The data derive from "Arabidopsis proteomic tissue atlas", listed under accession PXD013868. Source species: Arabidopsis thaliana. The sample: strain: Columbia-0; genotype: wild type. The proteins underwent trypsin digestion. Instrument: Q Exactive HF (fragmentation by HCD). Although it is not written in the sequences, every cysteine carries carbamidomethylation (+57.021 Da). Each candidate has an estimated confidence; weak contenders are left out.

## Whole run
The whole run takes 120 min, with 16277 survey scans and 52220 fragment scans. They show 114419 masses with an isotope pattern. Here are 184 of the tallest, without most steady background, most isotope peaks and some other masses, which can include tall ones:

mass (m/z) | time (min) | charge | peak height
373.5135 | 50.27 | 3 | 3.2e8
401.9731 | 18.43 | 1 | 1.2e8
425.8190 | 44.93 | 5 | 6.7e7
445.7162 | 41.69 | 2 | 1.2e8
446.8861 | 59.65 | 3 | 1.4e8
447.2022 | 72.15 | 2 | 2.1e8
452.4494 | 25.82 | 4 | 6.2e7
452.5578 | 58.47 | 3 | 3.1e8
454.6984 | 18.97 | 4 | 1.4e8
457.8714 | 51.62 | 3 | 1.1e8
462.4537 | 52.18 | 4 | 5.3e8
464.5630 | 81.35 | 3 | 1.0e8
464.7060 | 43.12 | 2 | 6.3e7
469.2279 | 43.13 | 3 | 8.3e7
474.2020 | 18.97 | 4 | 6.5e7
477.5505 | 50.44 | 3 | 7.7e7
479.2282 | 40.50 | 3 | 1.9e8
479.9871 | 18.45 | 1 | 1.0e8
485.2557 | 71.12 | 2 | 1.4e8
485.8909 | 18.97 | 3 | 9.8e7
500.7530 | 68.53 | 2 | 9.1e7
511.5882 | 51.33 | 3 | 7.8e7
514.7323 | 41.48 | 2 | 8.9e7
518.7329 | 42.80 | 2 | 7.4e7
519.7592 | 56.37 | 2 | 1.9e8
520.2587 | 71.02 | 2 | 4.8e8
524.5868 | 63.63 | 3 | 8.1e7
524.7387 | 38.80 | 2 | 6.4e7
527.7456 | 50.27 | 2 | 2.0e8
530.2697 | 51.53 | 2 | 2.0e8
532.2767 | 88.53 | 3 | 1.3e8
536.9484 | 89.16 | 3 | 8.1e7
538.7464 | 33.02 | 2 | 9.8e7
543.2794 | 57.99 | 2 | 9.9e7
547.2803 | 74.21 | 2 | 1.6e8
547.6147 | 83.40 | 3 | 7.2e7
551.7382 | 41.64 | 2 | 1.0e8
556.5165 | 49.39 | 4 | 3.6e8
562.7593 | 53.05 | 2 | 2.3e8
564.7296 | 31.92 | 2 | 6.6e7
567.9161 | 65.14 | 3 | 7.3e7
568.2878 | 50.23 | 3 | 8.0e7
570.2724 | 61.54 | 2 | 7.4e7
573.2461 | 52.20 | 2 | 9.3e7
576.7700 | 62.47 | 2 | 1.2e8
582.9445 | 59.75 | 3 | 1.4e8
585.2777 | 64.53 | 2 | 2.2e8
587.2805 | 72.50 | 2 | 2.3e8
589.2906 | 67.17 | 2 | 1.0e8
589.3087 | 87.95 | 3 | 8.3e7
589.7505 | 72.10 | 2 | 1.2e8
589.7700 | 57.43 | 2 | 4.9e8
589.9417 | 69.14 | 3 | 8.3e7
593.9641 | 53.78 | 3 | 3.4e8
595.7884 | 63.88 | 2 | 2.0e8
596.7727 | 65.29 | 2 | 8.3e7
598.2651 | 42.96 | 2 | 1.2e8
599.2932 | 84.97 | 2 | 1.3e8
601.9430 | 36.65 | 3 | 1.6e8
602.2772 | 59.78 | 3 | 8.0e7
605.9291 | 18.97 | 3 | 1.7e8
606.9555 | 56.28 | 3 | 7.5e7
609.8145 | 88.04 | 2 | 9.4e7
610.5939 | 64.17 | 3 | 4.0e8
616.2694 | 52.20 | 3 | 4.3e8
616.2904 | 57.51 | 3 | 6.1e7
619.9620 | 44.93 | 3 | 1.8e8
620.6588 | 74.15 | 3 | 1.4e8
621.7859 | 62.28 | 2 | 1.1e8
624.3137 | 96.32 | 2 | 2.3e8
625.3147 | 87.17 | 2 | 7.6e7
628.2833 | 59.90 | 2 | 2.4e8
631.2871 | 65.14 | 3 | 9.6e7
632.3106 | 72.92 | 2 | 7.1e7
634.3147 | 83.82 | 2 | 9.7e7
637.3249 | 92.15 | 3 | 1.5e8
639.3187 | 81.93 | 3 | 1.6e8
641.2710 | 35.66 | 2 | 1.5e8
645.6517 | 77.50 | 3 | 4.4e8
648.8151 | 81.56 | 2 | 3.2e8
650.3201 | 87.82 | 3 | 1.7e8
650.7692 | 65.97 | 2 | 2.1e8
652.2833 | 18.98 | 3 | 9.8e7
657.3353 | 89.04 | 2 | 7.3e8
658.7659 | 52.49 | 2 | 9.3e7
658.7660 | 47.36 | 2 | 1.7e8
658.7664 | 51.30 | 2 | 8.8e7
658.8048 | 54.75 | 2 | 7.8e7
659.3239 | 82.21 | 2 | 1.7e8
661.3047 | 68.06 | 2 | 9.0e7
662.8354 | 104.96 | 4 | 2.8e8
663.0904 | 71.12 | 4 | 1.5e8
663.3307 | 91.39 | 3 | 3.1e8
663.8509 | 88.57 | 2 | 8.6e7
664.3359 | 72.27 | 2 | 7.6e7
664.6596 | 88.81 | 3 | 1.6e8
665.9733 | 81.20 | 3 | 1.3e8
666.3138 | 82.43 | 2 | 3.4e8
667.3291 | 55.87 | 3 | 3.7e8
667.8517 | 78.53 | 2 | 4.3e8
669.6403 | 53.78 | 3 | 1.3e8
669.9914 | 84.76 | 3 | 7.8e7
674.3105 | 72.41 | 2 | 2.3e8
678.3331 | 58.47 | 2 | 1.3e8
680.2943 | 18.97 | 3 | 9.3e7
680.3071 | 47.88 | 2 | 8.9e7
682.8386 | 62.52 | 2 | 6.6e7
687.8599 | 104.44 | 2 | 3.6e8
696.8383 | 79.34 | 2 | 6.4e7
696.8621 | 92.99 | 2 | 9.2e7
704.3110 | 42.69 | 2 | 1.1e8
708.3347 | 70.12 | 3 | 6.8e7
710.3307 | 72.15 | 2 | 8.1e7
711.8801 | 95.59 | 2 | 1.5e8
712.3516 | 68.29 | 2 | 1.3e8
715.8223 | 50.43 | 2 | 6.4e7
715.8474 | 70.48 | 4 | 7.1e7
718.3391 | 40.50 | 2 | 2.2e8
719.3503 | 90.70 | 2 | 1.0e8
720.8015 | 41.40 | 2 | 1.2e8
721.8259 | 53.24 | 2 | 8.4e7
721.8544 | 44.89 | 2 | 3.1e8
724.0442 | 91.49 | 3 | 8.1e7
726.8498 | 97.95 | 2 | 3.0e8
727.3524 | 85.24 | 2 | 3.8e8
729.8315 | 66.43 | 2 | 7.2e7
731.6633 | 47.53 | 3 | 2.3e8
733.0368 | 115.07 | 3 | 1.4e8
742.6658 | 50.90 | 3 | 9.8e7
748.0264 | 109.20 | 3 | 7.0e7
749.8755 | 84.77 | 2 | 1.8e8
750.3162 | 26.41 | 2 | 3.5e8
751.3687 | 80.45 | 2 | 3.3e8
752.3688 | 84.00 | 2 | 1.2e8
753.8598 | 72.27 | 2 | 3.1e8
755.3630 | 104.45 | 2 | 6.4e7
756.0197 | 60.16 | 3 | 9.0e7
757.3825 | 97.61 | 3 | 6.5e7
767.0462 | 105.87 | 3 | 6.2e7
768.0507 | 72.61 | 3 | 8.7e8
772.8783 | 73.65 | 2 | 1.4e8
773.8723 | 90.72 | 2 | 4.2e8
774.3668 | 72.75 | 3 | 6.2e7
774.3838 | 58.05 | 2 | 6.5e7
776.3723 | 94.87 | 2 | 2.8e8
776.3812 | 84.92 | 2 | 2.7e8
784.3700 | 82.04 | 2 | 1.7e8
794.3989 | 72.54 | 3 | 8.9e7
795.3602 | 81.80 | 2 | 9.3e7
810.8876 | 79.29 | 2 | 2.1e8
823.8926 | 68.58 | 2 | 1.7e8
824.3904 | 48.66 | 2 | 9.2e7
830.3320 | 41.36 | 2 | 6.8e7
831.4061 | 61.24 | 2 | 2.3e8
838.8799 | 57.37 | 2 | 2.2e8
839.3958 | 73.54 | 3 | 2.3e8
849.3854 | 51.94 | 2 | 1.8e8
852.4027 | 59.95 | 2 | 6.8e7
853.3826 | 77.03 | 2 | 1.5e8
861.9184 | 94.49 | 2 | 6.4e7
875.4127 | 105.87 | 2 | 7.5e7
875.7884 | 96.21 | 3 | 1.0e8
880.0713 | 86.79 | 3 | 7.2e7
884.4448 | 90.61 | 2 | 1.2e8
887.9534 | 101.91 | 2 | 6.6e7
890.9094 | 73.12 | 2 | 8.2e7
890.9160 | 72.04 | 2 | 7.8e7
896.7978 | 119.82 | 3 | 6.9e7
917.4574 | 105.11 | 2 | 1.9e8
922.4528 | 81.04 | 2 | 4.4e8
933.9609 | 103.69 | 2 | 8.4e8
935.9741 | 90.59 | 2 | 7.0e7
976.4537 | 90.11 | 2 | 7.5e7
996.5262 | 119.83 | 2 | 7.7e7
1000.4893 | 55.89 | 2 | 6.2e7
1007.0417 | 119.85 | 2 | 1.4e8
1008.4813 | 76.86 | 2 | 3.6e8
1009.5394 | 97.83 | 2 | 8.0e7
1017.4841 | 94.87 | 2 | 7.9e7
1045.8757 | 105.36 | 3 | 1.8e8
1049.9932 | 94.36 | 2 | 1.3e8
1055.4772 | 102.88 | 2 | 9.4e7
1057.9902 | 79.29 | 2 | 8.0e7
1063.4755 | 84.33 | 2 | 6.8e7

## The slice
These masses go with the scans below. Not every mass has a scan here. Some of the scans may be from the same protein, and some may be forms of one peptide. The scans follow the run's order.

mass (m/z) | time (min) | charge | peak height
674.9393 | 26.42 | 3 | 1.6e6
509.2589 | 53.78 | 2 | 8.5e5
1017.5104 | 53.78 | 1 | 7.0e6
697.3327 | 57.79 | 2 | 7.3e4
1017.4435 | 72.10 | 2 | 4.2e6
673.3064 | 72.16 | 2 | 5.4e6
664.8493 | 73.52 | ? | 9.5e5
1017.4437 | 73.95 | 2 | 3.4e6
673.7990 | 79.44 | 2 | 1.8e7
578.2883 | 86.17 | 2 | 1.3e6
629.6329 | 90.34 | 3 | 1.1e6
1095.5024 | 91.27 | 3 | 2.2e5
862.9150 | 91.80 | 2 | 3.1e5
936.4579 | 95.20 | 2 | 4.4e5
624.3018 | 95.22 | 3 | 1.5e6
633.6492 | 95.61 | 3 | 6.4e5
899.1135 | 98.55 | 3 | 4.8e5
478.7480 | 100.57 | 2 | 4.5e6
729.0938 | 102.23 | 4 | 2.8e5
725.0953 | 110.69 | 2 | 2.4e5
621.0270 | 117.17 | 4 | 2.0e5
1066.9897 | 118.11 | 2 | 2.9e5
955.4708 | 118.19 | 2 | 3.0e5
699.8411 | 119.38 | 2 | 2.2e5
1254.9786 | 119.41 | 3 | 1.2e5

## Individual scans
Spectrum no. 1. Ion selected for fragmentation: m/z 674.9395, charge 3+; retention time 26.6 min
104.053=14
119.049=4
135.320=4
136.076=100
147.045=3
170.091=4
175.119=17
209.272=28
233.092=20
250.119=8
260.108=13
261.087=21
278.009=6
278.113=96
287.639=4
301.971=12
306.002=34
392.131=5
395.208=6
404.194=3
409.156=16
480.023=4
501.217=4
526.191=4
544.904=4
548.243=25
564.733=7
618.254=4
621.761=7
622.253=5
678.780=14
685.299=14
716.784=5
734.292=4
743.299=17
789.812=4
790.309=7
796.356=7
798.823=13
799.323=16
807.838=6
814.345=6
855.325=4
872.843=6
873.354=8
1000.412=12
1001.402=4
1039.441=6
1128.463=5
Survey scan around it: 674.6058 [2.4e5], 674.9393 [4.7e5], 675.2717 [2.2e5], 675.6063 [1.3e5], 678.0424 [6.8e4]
Proposed sequence: YNMQENNGAGEEHGSNDR as its M+1 isotope
Conf.: 0.99
Assignments: 175.119 [y1+], 404.194 [y3+], 548.243 [y5+], 685.299 [y6+], 814.345 [y7+], 1000.412 [y9+], 1128.463 [y11+], 564.733 [y11++], 621.761 [y12++], 678.780 [y13++], 743.299 [y14++], 872.843 [y16++], 278.113 [b2+], 409.156 [b3+], 734.292 [y14-H2O++], 798.823 [y15-NH3++], 260.108 [b2-H2O+], 261.087 [b2-NH3+], 392.131 [b3-NH3+], 250.119 [a2+], 104.053 [imm. M], 136.076 [imm. Y], 799.323 [y15-NH3++ M+1]

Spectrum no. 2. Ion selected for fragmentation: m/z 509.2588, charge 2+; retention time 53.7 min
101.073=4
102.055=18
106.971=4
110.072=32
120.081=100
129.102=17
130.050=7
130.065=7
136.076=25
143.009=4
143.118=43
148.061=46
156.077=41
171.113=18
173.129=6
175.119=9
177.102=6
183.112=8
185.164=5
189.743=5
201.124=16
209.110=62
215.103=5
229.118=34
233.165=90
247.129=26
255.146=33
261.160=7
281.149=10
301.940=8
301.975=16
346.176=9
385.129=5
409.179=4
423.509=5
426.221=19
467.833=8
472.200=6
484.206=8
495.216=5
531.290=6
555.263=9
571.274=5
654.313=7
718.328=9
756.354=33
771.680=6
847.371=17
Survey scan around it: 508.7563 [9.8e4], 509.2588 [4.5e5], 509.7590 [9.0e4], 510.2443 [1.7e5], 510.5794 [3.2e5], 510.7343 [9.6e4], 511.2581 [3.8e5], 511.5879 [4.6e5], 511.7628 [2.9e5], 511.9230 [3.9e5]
Proposed sequence: VDQEVTVVE
Conf.: 0.85
Assignments: 148.061 [y1+], 247.129 [y2+], 215.103 [b2+], 472.200 [b4+], 571.274 [b5+], 130.050 [y1-H2O+], 229.118 [y2-H2O+], 654.313 [b6-H2O+], 102.055 [imm. E]

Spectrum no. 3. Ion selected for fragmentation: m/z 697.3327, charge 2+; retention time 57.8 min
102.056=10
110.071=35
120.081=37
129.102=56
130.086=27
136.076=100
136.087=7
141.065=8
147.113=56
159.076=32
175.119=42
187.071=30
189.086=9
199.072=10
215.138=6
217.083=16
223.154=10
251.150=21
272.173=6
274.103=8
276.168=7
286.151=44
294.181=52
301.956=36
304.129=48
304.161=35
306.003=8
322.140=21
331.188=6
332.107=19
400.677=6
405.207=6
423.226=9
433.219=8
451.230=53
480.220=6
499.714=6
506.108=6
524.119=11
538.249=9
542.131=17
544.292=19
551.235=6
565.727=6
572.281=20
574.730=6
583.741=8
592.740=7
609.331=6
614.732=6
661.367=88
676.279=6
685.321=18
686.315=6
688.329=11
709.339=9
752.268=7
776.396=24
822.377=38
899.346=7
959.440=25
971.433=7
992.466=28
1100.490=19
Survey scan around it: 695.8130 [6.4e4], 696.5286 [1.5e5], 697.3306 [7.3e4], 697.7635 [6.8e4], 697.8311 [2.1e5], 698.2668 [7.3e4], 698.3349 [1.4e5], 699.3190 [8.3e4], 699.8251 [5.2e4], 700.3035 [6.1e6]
Proposed sequence: ASYLHHFDEFK
Conf.: 0.99
Assignments: 147.113 [y1+], 294.181 [y2+], 423.226 [y3+], 538.249 [y4+], 685.321 [y5+], 822.377 [y6+], 959.440 [y7+], 480.220 [y7++], 159.076 [b2+], 322.140 [b3+], 572.281 [b5+], 709.339 [b6+], 971.433 [b8+], 1100.490 [b9+], 129.102 [y1-H2O+], 130.086 [y1-NH3+], 276.168 [y2-H2O+], 405.207 [y3-H2O+], 141.065 [b2-H2O+], 304.129 [b3-H2O+], 544.292 [a5+], 688.329 [p-H2O++], 223.154 [int LH-CO], 251.150 [int LH], 102.056 [imm. E], 110.071 [imm. H], 120.081 [imm. F], 136.076 [imm. Y]

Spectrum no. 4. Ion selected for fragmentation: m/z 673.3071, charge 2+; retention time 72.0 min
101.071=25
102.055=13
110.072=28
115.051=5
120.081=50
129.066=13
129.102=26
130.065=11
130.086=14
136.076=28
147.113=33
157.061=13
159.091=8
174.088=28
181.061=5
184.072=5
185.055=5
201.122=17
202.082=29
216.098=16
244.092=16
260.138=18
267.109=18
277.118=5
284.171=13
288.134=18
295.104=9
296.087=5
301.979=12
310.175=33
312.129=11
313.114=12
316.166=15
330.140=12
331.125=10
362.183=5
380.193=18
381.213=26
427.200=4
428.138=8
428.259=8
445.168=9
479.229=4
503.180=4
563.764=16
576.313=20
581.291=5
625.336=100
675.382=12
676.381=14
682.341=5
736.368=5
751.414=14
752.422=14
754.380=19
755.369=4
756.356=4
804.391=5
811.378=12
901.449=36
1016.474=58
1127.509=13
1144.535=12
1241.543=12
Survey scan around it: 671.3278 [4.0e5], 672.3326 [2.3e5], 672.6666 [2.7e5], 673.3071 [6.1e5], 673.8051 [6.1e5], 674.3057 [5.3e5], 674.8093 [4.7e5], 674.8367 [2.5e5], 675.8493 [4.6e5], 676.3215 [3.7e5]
Proposed sequence: NSQDFEPFAYK
Conf.: 0.99
Assignments: 147.113 [y1+], 310.175 [y2+], 381.213 [y3+], 625.336 [y5+], 754.380 [y6+], 901.449 [y7+], 1016.474 [y8+], 1144.535 [y9+], 202.082 [b2+], 330.140 [b3+], 445.168 [b4+], 129.102 [y1-H2O+], 130.086 [y1-NH3+], 736.368 [y6-H2O+], 1127.509 [y9-NH3+], 563.764 [y9-H2O++], 184.072 [b2-H2O+], 185.055 [b2-NH3+], 312.129 [b3-H2O+], 313.114 [b3-NH3+], 428.138 [b4-NH3+], 174.088 [a2+], 216.098 [int SQ], 244.092 [int QD], 277.118 [int FE], 316.166 [int PFA], 331.125 [int SQD], 479.229 [int PFAY], 101.071 [imm. Q], 102.055 [imm. E], 120.081 [imm. F], 136.076 [imm. Y]

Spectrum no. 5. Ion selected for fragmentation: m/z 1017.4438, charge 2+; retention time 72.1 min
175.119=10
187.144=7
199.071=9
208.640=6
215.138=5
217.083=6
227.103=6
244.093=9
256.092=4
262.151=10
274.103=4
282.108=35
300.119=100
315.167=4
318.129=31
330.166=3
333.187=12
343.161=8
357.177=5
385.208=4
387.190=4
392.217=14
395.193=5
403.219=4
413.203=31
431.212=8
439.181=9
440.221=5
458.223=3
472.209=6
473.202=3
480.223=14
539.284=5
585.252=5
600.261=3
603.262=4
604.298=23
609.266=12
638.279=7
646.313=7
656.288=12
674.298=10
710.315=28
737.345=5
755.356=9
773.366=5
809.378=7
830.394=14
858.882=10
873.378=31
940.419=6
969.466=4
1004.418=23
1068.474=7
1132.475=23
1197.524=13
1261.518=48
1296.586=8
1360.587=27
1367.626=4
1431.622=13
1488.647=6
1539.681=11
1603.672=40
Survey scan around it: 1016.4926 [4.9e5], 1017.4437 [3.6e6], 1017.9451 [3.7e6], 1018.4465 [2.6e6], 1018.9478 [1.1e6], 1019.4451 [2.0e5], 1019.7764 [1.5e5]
Proposed sequence: DTTLN(deam)GAVEQMYTEM(ox)ASR
Conf.: 0.99
Assignments: 175.119 [y1+], 262.151 [y2+], 333.187 [y3+], 480.223 [y4+], 609.266 [y5+], 710.315 [y6+], 873.378 [y7+], 1004.418 [y8+], 1132.475 [y9+], 1261.518 [y10+], 1360.587 [y11+], 1431.622 [y12+], 1488.647 [y13+], 1603.672 [y14+], 858.882 [y15++], 217.083 [b2+], 318.129 [b3+], 431.212 [b4+], 603.262 [b6+], 674.298 [b7+], 773.366 [b8+], 646.313 [y6-CH4SO+], 809.378 [y7-CH4SO+], 940.419 [y8-CH4SO+], 1068.474 [y9-CH4SO+], 1197.524 [y10-CH4SO+], 1296.586 [y11-CH4SO+], 1367.626 [y12-CH4SO+], 1539.681 [y14-CH4SO+], 199.071 [b2-H2O+], 300.119 [b3-H2O+], 413.203 [b4-H2O+], 585.252 [b6-H2O+], 656.288 [b7-H2O+], 755.356 [b8-H2O+], 403.219 [a4+], 187.144 [int TL-CO], 215.138 [int TL], 244.093 [int N(deam)GA], 330.166 [int TLN(deam)], 343.161 [int N(deam)GAV], 357.177 [int VEQ], 387.190 [int TLN(deam)G]

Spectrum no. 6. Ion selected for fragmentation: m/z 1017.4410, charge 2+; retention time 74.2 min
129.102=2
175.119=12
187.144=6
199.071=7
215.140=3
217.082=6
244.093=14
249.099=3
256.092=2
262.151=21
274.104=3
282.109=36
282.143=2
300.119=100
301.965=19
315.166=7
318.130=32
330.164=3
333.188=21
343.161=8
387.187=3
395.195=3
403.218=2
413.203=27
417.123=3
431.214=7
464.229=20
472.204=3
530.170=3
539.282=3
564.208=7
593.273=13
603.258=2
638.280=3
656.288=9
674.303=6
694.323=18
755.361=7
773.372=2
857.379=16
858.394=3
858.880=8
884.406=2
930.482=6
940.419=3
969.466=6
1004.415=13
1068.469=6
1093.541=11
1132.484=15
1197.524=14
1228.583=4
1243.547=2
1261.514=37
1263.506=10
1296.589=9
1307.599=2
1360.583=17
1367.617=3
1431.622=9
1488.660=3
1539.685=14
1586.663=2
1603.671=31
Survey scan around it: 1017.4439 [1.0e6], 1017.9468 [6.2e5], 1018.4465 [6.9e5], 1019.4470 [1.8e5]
The same precursor as scan 5, but 2 min later. A modification may sit on another residue here, which would move the fragments between the two sites. The peaks in common include scan 5's y8+, y9+, y10+, y11+, y12+, y13+, y14+ and y15++.
Proposed sequence: DTTLN(deam)GAVEQM(ox)YTEMASR
Conf.: 0.99
Assignments: 175.119 [y1+], 262.151 [y2+], 333.188 [y3+], 464.229 [y4+], 593.273 [y5+], 694.323 [y6+], 857.379 [y7+], 1004.415 [y8+], 1132.484 [y9+], 1261.514 [y10+], 1360.583 [y11+], 1431.622 [y12+], 1488.660 [y13+], 1603.671 [y14+], 858.880 [y15++], 217.082 [b2+], 318.130 [b3+], 431.214 [b4+], 603.258 [b6+], 674.303 [b7+], 773.372 [b8+], 940.419 [y8-CH4SO+], 1197.524 [y10-CH4SO+], 1296.589 [y11-CH4SO+], 1539.685 [y14-CH4SO+], 1586.663 [y14-NH3+], 199.071 [b2-H2O+], 300.119 [b3-H2O+], 413.203 [b4-H2O+], 656.288 [b7-H2O+], 755.361 [b8-H2O+], 884.406 [b9-H2O+], 403.218 [a4+], 187.144 [int TL-CO], 215.140 [int TL], 244.093 [int N(deam)GA], 330.164 [int TLN(deam)], 343.161 [int N(deam)GAV], 387.187 [int TLN(deam)G]

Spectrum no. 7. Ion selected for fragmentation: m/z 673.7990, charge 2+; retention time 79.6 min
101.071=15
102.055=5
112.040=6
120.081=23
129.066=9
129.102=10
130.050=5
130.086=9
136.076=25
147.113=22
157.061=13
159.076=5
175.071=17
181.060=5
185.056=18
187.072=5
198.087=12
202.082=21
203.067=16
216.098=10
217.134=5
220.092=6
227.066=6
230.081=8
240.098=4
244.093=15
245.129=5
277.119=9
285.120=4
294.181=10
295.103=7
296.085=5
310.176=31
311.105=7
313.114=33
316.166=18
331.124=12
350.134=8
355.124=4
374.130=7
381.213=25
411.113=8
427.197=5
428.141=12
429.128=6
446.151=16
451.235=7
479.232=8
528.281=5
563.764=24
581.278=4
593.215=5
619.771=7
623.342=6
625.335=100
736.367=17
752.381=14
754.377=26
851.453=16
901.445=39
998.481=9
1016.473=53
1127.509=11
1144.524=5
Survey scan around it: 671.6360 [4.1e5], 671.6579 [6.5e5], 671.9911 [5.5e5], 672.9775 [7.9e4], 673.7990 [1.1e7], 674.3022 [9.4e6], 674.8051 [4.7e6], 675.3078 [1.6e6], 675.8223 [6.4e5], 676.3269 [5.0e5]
Against scan 4, the neutral mass is about 0.98 Da heavier. Shared peaks include that scan's y1+, y2+, y3+, y5+, y6+, y7+, y8+ and y9+. Moved by the same mass: scan 4's b2+ to 203.067, b3+ to 331.124, b4+ to 446.151.
Proposed sequence: N(deam)SQDFEPFAYK
Conf.: 0.98
Assignments: 147.113 [y1+], 310.176 [y2+], 381.213 [y3+], 528.281 [y4+], 625.335 [y5+], 754.377 [y6+], 901.445 [y7+], 1016.473 [y8+], 1144.524 [y9+], 203.067 [b2+], 331.124 [b3+], 446.151 [b4+], 593.215 [b5+], 129.102 [y1-H2O+], 130.086 [y1-NH3+], 736.367 [y6-H2O+], 1127.509 [y9-NH3+], 563.764 [y9-H2O++], 185.056 [b2-H2O+], 313.114 [b3-H2O+], 428.141 [b4-H2O+], 429.128 [b4-NH3+], 175.071 [a2+], 198.087 [int SQ-H2O], 216.098 [int SQ], 217.134 [int PF-CO], 244.093 [int QD], 245.129 [int PF], 277.119 [int FE], 316.166 [int PFA], 479.232 [int PFAY], 101.071 [imm. Q], 102.055 [imm. E], 120.081 [imm. F], 136.076 [imm. Y]

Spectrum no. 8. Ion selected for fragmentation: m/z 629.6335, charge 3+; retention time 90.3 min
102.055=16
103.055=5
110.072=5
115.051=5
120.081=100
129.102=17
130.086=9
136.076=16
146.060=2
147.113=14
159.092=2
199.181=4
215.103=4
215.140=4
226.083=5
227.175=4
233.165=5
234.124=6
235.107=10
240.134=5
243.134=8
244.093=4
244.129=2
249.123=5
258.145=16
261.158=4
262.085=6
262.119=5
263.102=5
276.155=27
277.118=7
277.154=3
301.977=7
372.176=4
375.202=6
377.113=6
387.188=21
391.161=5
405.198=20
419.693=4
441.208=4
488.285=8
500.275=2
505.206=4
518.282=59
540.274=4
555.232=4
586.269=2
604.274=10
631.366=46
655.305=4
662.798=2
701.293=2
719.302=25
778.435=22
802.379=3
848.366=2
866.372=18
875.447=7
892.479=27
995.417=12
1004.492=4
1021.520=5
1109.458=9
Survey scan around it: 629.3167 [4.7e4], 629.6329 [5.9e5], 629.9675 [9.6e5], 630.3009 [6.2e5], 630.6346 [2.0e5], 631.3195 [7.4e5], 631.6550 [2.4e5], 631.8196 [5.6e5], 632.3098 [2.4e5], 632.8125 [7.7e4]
Proposed sequence: GGM(ox)DKVDFENFLLEEK
Conf.: 0.99
Assignments: 147.113 [y1+], 276.155 [y2+], 405.198 [y3+], 518.282 [y4+], 631.366 [y5+], 778.435 [y6+], 892.479 [y7+], 1021.520 [y8+], 115.051 [b2+], 262.085 [b3+], 377.113 [b4+], 505.206 [b5+], 604.274 [b6+], 719.302 [b7+], 866.372 [b8+], 995.417 [b9+], 1109.458 [b10+], 555.232 [b10++], 129.102 [y1-H2O+], 130.086 [y1-NH3+], 258.145 [y2-H2O+], 387.188 [y3-H2O+], 500.275 [y4-H2O+], 875.447 [y7-NH3+], 1004.492 [y8-NH3+], 441.208 [b5-CH4SO+], 540.274 [b6-CH4SO+], 586.269 [b6-H2O+], 655.305 [b7-CH4SO+], 701.293 [b7-H2O+], 802.379 [b8-CH4SO+], 848.366 [b8-H2O+], 199.181 [int LL-CO], 215.103 [int VD], 215.140 [int LE-CO], 226.083 [int EN-H2O], 227.175 [int LL], 233.165 [int FL-CO], 234.124 [int NF-CO], 235.107 [int DF-CO], 243.134 [int LE], 244.093 [int EN], 244.129 [int DK], 249.123 [int FE-CO], 261.158 [int FL], 262.119 [int NF], 263.102 [int DF], 277.118 [int FE], 372.176 [int LEE], 375.202 [int NFL], 391.161 [int M(ox)DK], 488.285 [int NFLL], 102.055 [imm. E], 120.081 [imm. F]

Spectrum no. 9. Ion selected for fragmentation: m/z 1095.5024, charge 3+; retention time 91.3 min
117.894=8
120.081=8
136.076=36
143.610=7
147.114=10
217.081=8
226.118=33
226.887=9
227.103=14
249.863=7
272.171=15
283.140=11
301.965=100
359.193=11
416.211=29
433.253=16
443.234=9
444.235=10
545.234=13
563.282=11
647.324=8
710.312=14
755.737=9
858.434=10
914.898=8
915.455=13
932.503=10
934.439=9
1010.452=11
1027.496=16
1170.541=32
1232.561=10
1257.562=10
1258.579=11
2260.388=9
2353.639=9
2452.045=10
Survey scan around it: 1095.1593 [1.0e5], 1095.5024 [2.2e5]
Proposed sequence: unknown

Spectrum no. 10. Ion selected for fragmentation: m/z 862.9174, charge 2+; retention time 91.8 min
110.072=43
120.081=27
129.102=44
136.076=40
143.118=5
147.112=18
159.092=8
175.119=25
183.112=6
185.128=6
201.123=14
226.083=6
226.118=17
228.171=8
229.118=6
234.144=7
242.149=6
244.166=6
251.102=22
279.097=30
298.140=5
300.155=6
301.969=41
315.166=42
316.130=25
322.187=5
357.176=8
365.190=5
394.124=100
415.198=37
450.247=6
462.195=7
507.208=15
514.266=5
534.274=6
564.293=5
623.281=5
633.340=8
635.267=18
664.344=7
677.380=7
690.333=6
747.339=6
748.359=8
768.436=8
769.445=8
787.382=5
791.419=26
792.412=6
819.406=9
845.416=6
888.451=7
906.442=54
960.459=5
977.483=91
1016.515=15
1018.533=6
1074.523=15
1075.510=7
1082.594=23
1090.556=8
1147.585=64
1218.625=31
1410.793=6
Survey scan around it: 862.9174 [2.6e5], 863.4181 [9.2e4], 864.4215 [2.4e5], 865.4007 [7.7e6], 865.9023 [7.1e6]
Proposed sequence: DYDLAGLAN(deam)NLNQFR
Conf.: 0.80
Competing matches: DYDLAGLANN(deam)LNQFR (0.15)
Localization is not certain.
Assignments for the first candidate: 175.119 [y1+], 322.187 [y2+], 450.247 [y3+], 564.293 [y4+], 677.380 [y5+], 791.419 [y6+], 906.442 [y7+], 977.483 [y8+], 1090.556 [y9+], 1147.585 [y10+], 1218.625 [y11+], 279.097 [b2+], 394.124 [b3+], 507.208 [b4+], 635.267 [b6+], 748.359 [b7+], 960.459 [y8-NH3+], 251.102 [a2+], 185.128 [int LA], 201.123 [int DL-CO], 229.118 [int DL], 242.149 [int LAG], 300.155 [int DLA], 357.176 [int DLAG], 120.081 [imm. F], 136.076 [imm. Y]

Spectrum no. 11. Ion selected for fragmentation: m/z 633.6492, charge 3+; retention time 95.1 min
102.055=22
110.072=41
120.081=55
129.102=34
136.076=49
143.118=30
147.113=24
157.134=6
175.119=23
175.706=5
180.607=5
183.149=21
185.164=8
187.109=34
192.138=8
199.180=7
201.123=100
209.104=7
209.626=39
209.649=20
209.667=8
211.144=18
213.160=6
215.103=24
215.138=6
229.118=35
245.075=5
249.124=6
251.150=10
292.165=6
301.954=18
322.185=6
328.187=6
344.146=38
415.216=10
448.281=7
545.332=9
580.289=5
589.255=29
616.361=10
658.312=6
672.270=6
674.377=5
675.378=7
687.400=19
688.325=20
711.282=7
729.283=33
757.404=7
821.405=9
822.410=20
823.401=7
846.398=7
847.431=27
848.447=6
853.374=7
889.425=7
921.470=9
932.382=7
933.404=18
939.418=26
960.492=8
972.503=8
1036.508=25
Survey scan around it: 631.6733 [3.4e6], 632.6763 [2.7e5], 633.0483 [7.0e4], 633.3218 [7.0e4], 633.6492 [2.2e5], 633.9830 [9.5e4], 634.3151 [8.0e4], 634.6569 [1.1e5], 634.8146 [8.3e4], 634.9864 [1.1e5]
Proposed sequence: HFEEEGPILCAALDGLK
Conf.: 0.99
Assignments: 147.113 [y1+], 545.332 [y5+], 616.361 [y6+], 687.400 [y7+], 847.431 [y8+], 672.270 [b5+], 729.283 [b6+], 939.418 [b8+], 129.102 [y1-H2O+], 415.216 [y4-NH3+], 711.282 [b6-H2O+], 102.055 [imm. E], 110.072 [imm. H], 120.081 [imm. F]

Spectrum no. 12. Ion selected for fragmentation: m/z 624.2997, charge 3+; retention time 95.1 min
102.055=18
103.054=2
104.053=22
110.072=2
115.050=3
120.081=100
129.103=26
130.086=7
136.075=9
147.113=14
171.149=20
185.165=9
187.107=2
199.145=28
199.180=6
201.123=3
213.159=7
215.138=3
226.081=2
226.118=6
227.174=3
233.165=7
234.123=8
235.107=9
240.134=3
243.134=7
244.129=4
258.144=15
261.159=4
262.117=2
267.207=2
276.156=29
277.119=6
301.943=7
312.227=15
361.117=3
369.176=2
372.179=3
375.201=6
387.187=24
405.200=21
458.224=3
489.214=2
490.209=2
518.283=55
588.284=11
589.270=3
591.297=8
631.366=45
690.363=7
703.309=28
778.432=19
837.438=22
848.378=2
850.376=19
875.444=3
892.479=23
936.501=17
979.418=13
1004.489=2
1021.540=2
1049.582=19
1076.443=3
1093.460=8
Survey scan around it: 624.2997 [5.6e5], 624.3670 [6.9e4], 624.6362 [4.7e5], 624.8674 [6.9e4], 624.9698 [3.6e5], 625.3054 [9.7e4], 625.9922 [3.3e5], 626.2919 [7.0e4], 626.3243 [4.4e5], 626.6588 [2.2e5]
Compared with scan 8, the neutral mass is about 16.00 Da lighter. Recurring here: scan 8's b2+, y1+, y2+, y3+, y4+, y5+, y6+ and y7+. Moved by the same mass: scan 8's b4+ to 361.117, b5+ to 489.214, b6+ to 588.284, b7+ to 703.309, b8+ to 850.376.
Proposed sequence: GGMDKVDFENFLLEEK
Conf.: 0.99
Assignments: 147.113 [y1+], 276.156 [y2+], 405.200 [y3+], 518.283 [y4+], 631.366 [y5+], 778.432 [y6+], 892.479 [y7+], 115.050 [b2+], 361.117 [b4+], 489.214 [b5+], 588.284 [b6+], 703.309 [b7+], 850.376 [b8+], 979.418 [b9+], 490.209 [b9++], 1093.460 [b10+], 129.103 [y1-H2O+], 130.086 [y1-NH3+], 258.144 [y2-H2O+], 387.187 [y3-H2O+], 875.444 [y7-NH3+], 1004.489 [y8-NH3+], 1076.443 [b10-NH3+], 199.180 [int LL-CO], 215.138 [int LE-CO], 227.174 [int LL], 233.165 [int FL-CO], 234.123 [int NF-CO], 243.134 [int LE], 244.129 [int DK], 261.159 [int FL], 262.117 [int NF], 277.119 [int FE], 372.179 [int LEE], 375.201 [int NFL], 458.224 [int DKVD], 102.055 [imm. E], 104.053 [imm. M], 120.081 [imm. F]

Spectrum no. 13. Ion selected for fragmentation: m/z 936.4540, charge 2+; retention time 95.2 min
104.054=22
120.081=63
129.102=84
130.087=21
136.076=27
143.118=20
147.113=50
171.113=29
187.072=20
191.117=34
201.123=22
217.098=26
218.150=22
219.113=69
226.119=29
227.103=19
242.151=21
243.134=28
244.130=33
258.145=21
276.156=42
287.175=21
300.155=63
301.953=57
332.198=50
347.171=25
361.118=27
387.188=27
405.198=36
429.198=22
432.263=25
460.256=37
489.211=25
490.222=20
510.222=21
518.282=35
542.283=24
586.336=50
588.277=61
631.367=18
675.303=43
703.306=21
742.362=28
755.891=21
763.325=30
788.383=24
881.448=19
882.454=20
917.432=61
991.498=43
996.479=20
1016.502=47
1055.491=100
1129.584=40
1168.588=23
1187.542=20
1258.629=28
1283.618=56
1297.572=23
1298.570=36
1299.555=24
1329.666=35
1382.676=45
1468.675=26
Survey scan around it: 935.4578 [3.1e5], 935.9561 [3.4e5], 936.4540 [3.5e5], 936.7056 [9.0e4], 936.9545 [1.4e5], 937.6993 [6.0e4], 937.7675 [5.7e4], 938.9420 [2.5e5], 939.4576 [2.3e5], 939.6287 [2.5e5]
Proposed sequence: GGMDKVDFENFLLEEK as its M+1 isotope
Conf.: 0.99
Assignments: 147.113 [y1+], 276.156 [y2+], 405.198 [y3+], 518.282 [y4+], 631.367 [y5+], 1168.588 [y9+], 1283.618 [y10+], 1382.676 [y11+], 755.891 [y12++], 361.118 [b4+], 489.211 [b5+], 588.277 [b6+], 703.306 [b7+], 129.102 [y1-H2O+], 130.087 [y1-NH3+], 258.145 [y2-H2O+], 387.188 [y3-H2O+], 104.054 [imm. M], 120.081 [imm. F]

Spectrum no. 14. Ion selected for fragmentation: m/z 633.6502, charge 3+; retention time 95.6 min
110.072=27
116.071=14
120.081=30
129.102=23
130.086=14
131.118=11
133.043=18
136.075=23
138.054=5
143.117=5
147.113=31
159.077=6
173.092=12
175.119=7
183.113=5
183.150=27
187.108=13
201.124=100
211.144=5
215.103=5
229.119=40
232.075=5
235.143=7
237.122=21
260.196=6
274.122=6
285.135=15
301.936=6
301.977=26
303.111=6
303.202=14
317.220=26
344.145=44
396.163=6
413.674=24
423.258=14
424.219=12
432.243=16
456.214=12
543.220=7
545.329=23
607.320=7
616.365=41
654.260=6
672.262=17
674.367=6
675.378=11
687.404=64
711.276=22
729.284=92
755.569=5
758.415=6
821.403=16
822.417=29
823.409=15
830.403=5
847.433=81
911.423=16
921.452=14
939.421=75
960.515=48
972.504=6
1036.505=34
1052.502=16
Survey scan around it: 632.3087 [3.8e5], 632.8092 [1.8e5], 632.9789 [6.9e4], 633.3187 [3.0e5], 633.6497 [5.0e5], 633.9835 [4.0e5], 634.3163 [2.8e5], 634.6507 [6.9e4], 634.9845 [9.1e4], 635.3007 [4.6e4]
Same precursor as scan 11. Recurring here: scan 11's b5+, b6+, b8+, y1+, y5+, y6+, y7+ and y8+.
Proposed sequence: HFEEEGPILCAALDGLK
Conf.: 0.99
Assignments: 147.113 [y1+], 260.196 [y2+], 317.220 [y3+], 432.243 [y4+], 545.329 [y5+], 616.365 [y6+], 687.404 [y7+], 847.433 [y8+], 424.219 [y8++], 960.515 [y9+], 285.135 [b2+], 543.220 [b4+], 672.262 [b5+], 729.284 [b6+], 413.674 [b7++], 939.421 [b8+], 1052.502 [b9+], 129.102 [y1-H2O+], 130.086 [y1-NH3+], 830.403 [y8-NH3+], 396.163 [b3-H2O+], 654.260 [b5-H2O+], 711.276 [b6-H2O+], 911.423 [a8+], 183.150 [int PI-CO], 201.124 [int LD-CO], 211.144 [int PI], 229.119 [int LD], 232.075 [int CA], 274.122 [int LC], 303.111 [int CAA], 110.072 [imm. H], 120.081 [imm. F], 133.043 [imm. C(cam)]

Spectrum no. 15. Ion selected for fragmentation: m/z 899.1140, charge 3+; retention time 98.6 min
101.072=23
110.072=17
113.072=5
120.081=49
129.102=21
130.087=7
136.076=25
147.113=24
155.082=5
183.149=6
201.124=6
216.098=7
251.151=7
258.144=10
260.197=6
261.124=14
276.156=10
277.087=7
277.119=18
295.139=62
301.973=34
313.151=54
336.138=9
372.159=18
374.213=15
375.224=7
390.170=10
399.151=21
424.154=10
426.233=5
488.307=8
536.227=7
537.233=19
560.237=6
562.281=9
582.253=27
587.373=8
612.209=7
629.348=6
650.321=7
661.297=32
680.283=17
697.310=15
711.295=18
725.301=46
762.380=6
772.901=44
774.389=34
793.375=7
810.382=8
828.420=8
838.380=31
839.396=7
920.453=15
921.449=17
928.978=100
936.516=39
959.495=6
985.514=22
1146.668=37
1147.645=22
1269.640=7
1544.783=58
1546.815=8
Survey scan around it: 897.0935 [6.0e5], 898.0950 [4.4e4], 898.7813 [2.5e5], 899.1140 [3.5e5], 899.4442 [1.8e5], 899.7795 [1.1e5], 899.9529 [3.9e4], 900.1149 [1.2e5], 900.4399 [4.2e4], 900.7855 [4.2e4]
Proposed sequence: GMFEM(ox)LIPSQPGDEPLPHDVLVEK as its M+1 isotope
Conf.: 0.95
Assignments: 147.113 [y1+], 276.156 [y2+], 375.224 [y3+], 488.307 [y4+], 587.373 [y5+], 936.516 [y8+], 1146.668 [y10+], 1544.783 [y14+], 772.901 [y14++], 928.978 [y17++], 985.514 [y18++], 336.138 [b3+], 612.209 [b5+], 725.301 [b6+], 838.380 [b7+], 129.102 [y1-H2O+], 130.087 [y1-NH3+], 258.144 [y2-H2O+], 629.348 [y11-H2O++], 828.420 [y15-NH3++], 920.453 [y17-NH3++], 661.297 [b6-CH4SO+], 774.389 [b7-CH4SO+], 697.310 [a6+], 155.082 [int PG], 216.098 [int SQ], 261.124 [int M(ox)L], 277.087 [int EM(ox)], 277.119 [int FE], 295.139 [int PSQ-H2O], 313.151 [int PSQ], 372.159 [int EM(ox)L-H2O], 374.213 [int M(ox)LI], 390.170 [int EM(ox)L], 399.151 [int PGDE], 424.154 [int FEM(ox)], 426.233 [int IPSQ], 582.253 [int PSQPGD], 101.072 [imm. Q], 110.072 [imm. H], 120.081 [imm. F]

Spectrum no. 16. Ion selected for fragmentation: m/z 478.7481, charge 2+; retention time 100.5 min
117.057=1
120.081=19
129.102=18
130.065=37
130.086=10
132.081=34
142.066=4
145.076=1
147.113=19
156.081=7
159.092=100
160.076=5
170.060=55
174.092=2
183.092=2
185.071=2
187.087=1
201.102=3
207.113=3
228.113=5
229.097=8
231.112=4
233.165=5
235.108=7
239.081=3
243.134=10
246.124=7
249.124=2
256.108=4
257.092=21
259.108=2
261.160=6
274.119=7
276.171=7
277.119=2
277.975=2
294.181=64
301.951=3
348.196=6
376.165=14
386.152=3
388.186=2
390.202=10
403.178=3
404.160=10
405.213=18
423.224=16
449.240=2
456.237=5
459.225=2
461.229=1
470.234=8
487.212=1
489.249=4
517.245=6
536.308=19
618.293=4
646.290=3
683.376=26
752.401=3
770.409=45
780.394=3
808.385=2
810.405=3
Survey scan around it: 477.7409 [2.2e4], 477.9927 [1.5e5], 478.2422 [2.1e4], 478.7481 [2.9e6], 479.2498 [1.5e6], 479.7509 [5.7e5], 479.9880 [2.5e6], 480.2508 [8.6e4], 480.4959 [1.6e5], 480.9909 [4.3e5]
Proposed sequence: WSFLEFK
Conf.: 0.99
Assignments: 147.113 [y1+], 294.181 [y2+], 423.224 [y3+], 536.308 [y4+], 683.376 [y5+], 770.409 [y6+], 274.119 [b2+], 129.102 [y1-H2O+], 130.086 [y1-NH3+], 276.171 [y2-H2O+], 405.213 [y3-H2O+], 752.401 [y6-H2O+], 256.108 [b2-H2O+], 403.178 [b3-H2O+], 246.124 [a2+], 470.234 [p-NH3++], 207.113 [int SF-CO], 233.165 [int FL-CO], 235.108 [int SF], 243.134 [int LE], 249.124 [int EF-CO], 259.108 [int EF-H2O], 261.160 [int FL], 277.119 [int EF], 390.202 [int FLE], 120.081 [imm. F], 159.092 [imm. W]

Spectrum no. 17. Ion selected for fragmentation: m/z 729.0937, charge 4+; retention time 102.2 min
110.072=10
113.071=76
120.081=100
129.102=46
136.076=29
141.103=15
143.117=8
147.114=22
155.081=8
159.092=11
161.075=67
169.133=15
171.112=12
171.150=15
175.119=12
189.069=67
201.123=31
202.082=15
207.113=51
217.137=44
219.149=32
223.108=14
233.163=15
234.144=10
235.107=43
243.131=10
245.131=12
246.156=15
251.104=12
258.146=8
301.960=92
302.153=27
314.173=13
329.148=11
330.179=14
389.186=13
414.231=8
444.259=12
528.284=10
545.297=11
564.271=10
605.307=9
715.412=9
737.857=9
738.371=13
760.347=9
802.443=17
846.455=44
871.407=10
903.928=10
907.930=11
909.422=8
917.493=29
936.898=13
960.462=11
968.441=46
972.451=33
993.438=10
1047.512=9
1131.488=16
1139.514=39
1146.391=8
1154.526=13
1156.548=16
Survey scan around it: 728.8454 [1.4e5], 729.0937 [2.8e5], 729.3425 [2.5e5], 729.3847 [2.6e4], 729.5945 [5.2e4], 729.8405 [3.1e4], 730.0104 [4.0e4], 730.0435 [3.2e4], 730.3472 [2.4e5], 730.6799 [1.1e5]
Proposed sequence: GMLSFVDNLENM(ox)APEKGEYKDFFSK as its M+1 isotope
Conf.: 0.90
Assignments: 147.114 [y1+], 234.144 [y2+], 528.284 [y4+], 737.857 [y12++], 903.928 [y15++], 968.441 [y16++], 1139.514 [y19++], 189.069 [b2+], 302.153 [b3+], 389.186 [b4+], 129.102 [y1-H2O+], 960.462 [b9-NH3+], 161.075 [a2+], 329.148 [int VDN], 120.081 [imm. F], 136.076 [imm. Y]

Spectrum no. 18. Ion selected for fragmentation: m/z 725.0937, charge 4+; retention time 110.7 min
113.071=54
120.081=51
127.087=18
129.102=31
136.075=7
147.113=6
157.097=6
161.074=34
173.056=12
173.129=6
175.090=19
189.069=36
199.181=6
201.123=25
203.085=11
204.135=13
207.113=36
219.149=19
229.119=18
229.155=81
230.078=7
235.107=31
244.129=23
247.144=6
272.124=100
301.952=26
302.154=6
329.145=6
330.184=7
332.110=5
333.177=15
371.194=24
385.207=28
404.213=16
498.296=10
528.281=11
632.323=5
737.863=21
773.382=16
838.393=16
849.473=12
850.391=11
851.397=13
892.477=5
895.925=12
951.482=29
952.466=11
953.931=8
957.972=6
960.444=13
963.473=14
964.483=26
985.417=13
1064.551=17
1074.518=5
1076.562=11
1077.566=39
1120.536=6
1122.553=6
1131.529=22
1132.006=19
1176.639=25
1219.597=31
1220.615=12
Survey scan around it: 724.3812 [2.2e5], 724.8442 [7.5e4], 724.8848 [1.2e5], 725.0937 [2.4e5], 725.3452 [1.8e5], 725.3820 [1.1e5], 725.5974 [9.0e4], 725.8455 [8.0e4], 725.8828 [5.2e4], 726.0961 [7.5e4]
Proposed sequence: GMLSFVDNLENMAPEKGEYKDFFSK as its M+1 isotope
Conf.: 0.80
Competing matches: GMLSFVDN(deam)LENMAPEKGEYKDFFSK (0.10)
Either deamidation, or the instrument picked a heavier isotope.
Assignments for the first candidate: 147.113 [y1+], 528.281 [y4+], 1120.536 [y9+], 737.863 [y12++], 773.382 [y13++], 895.925 [y15++], 960.444 [y16++], 1131.529 [y19++], 189.069 [b2+], 302.154 [b3+], 129.102 [y1-H2O+], 161.074 [a2+], 120.081 [imm. F], 136.075 [imm. Y]

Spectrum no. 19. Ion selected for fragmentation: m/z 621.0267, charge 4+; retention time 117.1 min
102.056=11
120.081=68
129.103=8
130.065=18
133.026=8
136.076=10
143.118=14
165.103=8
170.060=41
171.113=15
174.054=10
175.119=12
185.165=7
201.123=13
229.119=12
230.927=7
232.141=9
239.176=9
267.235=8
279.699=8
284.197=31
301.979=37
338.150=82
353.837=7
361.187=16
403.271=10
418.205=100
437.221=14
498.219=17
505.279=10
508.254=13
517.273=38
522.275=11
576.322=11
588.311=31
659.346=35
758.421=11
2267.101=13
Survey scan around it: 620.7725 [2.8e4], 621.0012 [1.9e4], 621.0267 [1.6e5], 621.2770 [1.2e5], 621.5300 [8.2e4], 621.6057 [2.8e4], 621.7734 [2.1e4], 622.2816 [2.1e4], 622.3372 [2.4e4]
Proposed sequence: unknown

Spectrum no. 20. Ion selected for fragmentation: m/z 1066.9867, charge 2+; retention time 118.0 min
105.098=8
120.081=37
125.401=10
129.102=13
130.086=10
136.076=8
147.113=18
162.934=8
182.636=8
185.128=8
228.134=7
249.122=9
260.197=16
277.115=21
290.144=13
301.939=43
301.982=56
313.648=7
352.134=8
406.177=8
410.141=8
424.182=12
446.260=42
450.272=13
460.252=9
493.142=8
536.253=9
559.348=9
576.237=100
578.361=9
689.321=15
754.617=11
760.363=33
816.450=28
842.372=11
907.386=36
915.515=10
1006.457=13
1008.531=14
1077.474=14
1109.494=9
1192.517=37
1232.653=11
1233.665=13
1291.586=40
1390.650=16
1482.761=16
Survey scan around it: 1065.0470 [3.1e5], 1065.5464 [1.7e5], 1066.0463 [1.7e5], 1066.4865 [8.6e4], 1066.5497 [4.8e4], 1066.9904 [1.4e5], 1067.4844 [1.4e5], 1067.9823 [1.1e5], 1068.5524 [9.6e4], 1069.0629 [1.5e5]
Proposed sequence: EFFATM(ox)VVDAVM(ox)AIGNDDR
Conf.: 0.99
Assignments: 290.144 [y2+], 576.237 [y5+], 689.321 [y6+], 760.363 [y7+], 907.386 [y8+], 1006.457 [y9+], 1077.474 [y10+], 1192.517 [y11+], 1291.586 [y12+], 1390.650 [y13+], 277.115 [b2+], 424.182 [b3+], 842.372 [b7+], 406.177 [b3-H2O+], 1109.494 [b10-H2O+], 249.122 [a2+], 185.128 [int AI], 120.081 [imm. F]

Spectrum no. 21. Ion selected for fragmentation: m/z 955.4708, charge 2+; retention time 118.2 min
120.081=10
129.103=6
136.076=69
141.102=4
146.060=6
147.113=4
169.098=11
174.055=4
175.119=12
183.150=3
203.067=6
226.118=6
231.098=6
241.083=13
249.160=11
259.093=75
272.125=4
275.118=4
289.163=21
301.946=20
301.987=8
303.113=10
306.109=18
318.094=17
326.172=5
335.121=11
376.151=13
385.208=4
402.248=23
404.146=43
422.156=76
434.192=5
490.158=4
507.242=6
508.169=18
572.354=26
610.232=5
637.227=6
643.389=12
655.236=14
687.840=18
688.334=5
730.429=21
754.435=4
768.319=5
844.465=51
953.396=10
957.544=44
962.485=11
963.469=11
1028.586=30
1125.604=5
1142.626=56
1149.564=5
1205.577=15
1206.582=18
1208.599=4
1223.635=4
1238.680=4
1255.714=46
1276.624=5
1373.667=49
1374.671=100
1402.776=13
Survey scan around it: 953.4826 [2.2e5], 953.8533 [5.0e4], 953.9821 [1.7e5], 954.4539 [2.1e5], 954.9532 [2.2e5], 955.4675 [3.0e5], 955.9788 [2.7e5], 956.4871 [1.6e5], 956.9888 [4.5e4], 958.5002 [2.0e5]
Proposed sequence: SDDW(kyn)FLNALNSAGLLNR
Conf.: 0.90
Assignments: 175.119 [y1+], 289.163 [y2+], 402.248 [y3+], 572.354 [y5+], 643.389 [y6+], 730.429 [y7+], 844.465 [y8+], 957.544 [y9+], 1028.586 [y10+], 1142.626 [y11+], 1255.714 [y12+], 1402.776 [y13+], 203.067 [b2+], 318.094 [b3+], 508.169 [b4+], 655.236 [b5+], 768.319 [b6+], 953.396 [b8+], 1125.604 [y11-NH3+], 1238.680 [y12-NH3+], 490.158 [b4-H2O+], 637.227 [b5-H2O+], 120.081 [imm. F]

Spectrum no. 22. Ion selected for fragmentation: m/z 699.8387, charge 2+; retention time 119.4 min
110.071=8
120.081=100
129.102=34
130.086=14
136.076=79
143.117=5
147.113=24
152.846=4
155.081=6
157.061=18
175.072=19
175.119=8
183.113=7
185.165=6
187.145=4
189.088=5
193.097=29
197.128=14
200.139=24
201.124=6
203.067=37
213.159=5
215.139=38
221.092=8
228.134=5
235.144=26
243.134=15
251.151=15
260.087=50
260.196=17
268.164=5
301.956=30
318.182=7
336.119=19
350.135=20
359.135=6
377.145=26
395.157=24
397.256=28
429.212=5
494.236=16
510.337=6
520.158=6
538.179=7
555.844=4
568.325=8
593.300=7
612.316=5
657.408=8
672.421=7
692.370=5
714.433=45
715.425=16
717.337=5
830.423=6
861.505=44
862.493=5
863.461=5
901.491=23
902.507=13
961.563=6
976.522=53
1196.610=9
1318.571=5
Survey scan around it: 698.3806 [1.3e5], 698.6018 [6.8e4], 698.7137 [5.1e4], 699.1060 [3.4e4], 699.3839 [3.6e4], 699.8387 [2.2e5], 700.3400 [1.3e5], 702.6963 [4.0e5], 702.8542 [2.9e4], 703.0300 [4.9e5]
Proposed sequence: SDGYDFGFLHIK
Conf.: 0.99
Assignments: 147.113 [y1+], 260.196 [y2+], 397.256 [y3+], 510.337 [y4+], 657.408 [y5+], 714.433 [y6+], 861.505 [y7+], 976.522 [y8+], 1196.610 [y10+], 203.067 [b2+], 260.087 [b3+], 538.179 [b5+], 129.102 [y1-H2O+], 130.086 [y1-NH3+], 520.158 [b5-H2O+], 175.072 [a2+], 193.097 [int GY-CO], 221.092 [int GY], 251.151 [int LH], 318.182 [int GFL], 336.119 [int DGY], 110.071 [imm. H], 120.081 [imm. F], 136.076 [imm. Y]

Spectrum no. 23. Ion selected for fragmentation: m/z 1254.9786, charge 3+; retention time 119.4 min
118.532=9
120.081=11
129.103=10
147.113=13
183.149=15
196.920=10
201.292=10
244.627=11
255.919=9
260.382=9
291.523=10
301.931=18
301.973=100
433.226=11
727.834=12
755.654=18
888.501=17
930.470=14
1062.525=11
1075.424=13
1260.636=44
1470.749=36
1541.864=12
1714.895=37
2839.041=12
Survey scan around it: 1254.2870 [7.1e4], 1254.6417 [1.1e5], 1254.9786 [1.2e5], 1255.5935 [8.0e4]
Proposed sequence: LRDFVSAVGGESAVLETSLDPFPLPTVVESGEDVTK as its M+2 isotope
Conf.: 0.60
Assignments: 147.113 [y1+], 1062.525 [y10+], 1260.636 [y12+], 1470.749 [y14+], 1714.895 [y16+], 888.501 [b8+], 129.103 [y1-H2O+], 120.081 [imm. F]

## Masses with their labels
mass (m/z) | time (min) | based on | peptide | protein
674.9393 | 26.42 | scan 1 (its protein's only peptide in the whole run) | YNMQENNGAGEEHGSNDR as its M+1 isotope | SIT4 phosphatase-associated family protein (F4J5I0) (rests on one peptide)
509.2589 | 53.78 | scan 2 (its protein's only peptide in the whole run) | VDQEVTVVE | SIT4 phosphatase-associated family protein (F4J5I0) (rests on one peptide)
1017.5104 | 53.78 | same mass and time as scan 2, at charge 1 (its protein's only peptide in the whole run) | VDQEVTVVE | SIT4 phosphatase-associated family protein (F4J5I0) (rests on one peptide)
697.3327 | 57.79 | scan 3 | ASYLHHFDEFK | VDAC2
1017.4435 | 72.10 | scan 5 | DTTLN(deam)GAVEQMYTEM(ox)ASR | RPL18AB (or a close relative)
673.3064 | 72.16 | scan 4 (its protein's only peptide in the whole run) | NSQDFEPFAYK | Transmembrane protein, putative (DUF1216) (F4J0E6) (rests on one peptide)
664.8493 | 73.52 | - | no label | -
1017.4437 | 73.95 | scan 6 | DTTLN(deam)GAVEQM(ox)YTEMASR | RPL18AB (or a close relative)
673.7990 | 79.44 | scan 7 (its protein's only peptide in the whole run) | N(deam)SQDFEPFAYK | Transmembrane protein, putative (DUF1216) (F4J0E6) (rests on one peptide)
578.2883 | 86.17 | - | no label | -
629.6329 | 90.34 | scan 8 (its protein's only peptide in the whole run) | GGM(ox)DKVDFENFLLEEK | SS3 (rests on one peptide)
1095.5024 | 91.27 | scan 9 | no label | -
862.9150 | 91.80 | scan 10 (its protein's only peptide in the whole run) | DYDLAGLAN(deam)NLNQFR (site uncertain) | SIT4 phosphatase-associated family protein (F4J5I0) (rests on one peptide)
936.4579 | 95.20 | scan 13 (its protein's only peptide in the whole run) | GGMDKVDFENFLLEEK as its M+1 isotope | SS3 (rests on one peptide)
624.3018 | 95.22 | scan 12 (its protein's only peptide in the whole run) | GGMDKVDFENFLLEEK | SS3 (rests on one peptide)
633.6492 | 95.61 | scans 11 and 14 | HFEEEGPILCAALDGLK | Metalloenzyme domain-containing protein (A0A384LE61)
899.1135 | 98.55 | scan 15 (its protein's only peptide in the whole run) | GMFEM(ox)LIPSQPGDEPLPHDVLVEK as its M+1 isotope | CCP1 (rests on one peptide)
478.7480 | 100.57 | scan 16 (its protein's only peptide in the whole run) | WSFLEFK | CCP1 (rests on one peptide)
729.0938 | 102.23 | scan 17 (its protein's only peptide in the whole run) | GMLSFVDNLENM(ox)APEKGEYKDFFSK as its M+1 isotope | Transmembrane protein, putative (DUF1216) (F4J0E6) (rests on one peptide)
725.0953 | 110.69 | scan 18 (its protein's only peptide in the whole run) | GMLSFVDNLENMAPEKGEYKDFFSK as its M+1 isotope (uncertain) | Transmembrane protein, putative (DUF1216) (F4J0E6) (rests on one peptide)
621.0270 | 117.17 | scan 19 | no label | -
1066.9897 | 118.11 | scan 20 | EFFATM(ox)VVDAVM(ox)AIGNDDR | CCT7
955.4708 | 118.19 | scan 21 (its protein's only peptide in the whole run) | SDDW(kyn)FLNALNSAGLLNR | PB1 domain-containing protein (A0A654EQW2) (rests on one peptide)
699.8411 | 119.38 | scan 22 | SDGYDFGFLHIK | Metalloenzyme domain-containing protein (A0A384LE61)
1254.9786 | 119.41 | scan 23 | LRDFVSAVGGESAVLETSLDPFPLPTVVESGEDVTK as its M+2 isotope (uncertain) | Metalloenzyme domain-containing protein (A0A384LE61), if the peptide is right

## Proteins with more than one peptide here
- Scans 1, 2 and 10: 3 peptides of SIT4 phosphatase-associated family protein (At3g45190, F4J5I0). These scans cover residues 517-549 and 781-789 of its 789 residues.
- Scans 4, 7, 17 and 18: 2 peptides of Transmembrane protein, putative (DUF1216) (At3g28780, F4J0E6). These scans cover residues 39-74 of its 674 residues.
- Scans 11, 14 and 22: 2 peptides of Metalloenzyme domain-containing protein (At3g30841, A0A384LE61). These scans cover residues 125-141 and 325-336 of its 495 residues. Scan 23 may belong here too.
- Scans 15 and 16: 2 peptides of AT2G34560 protein (CCP1, B9DGC0). These scans cover residues 11-17 and 288-311 of its 393 residues.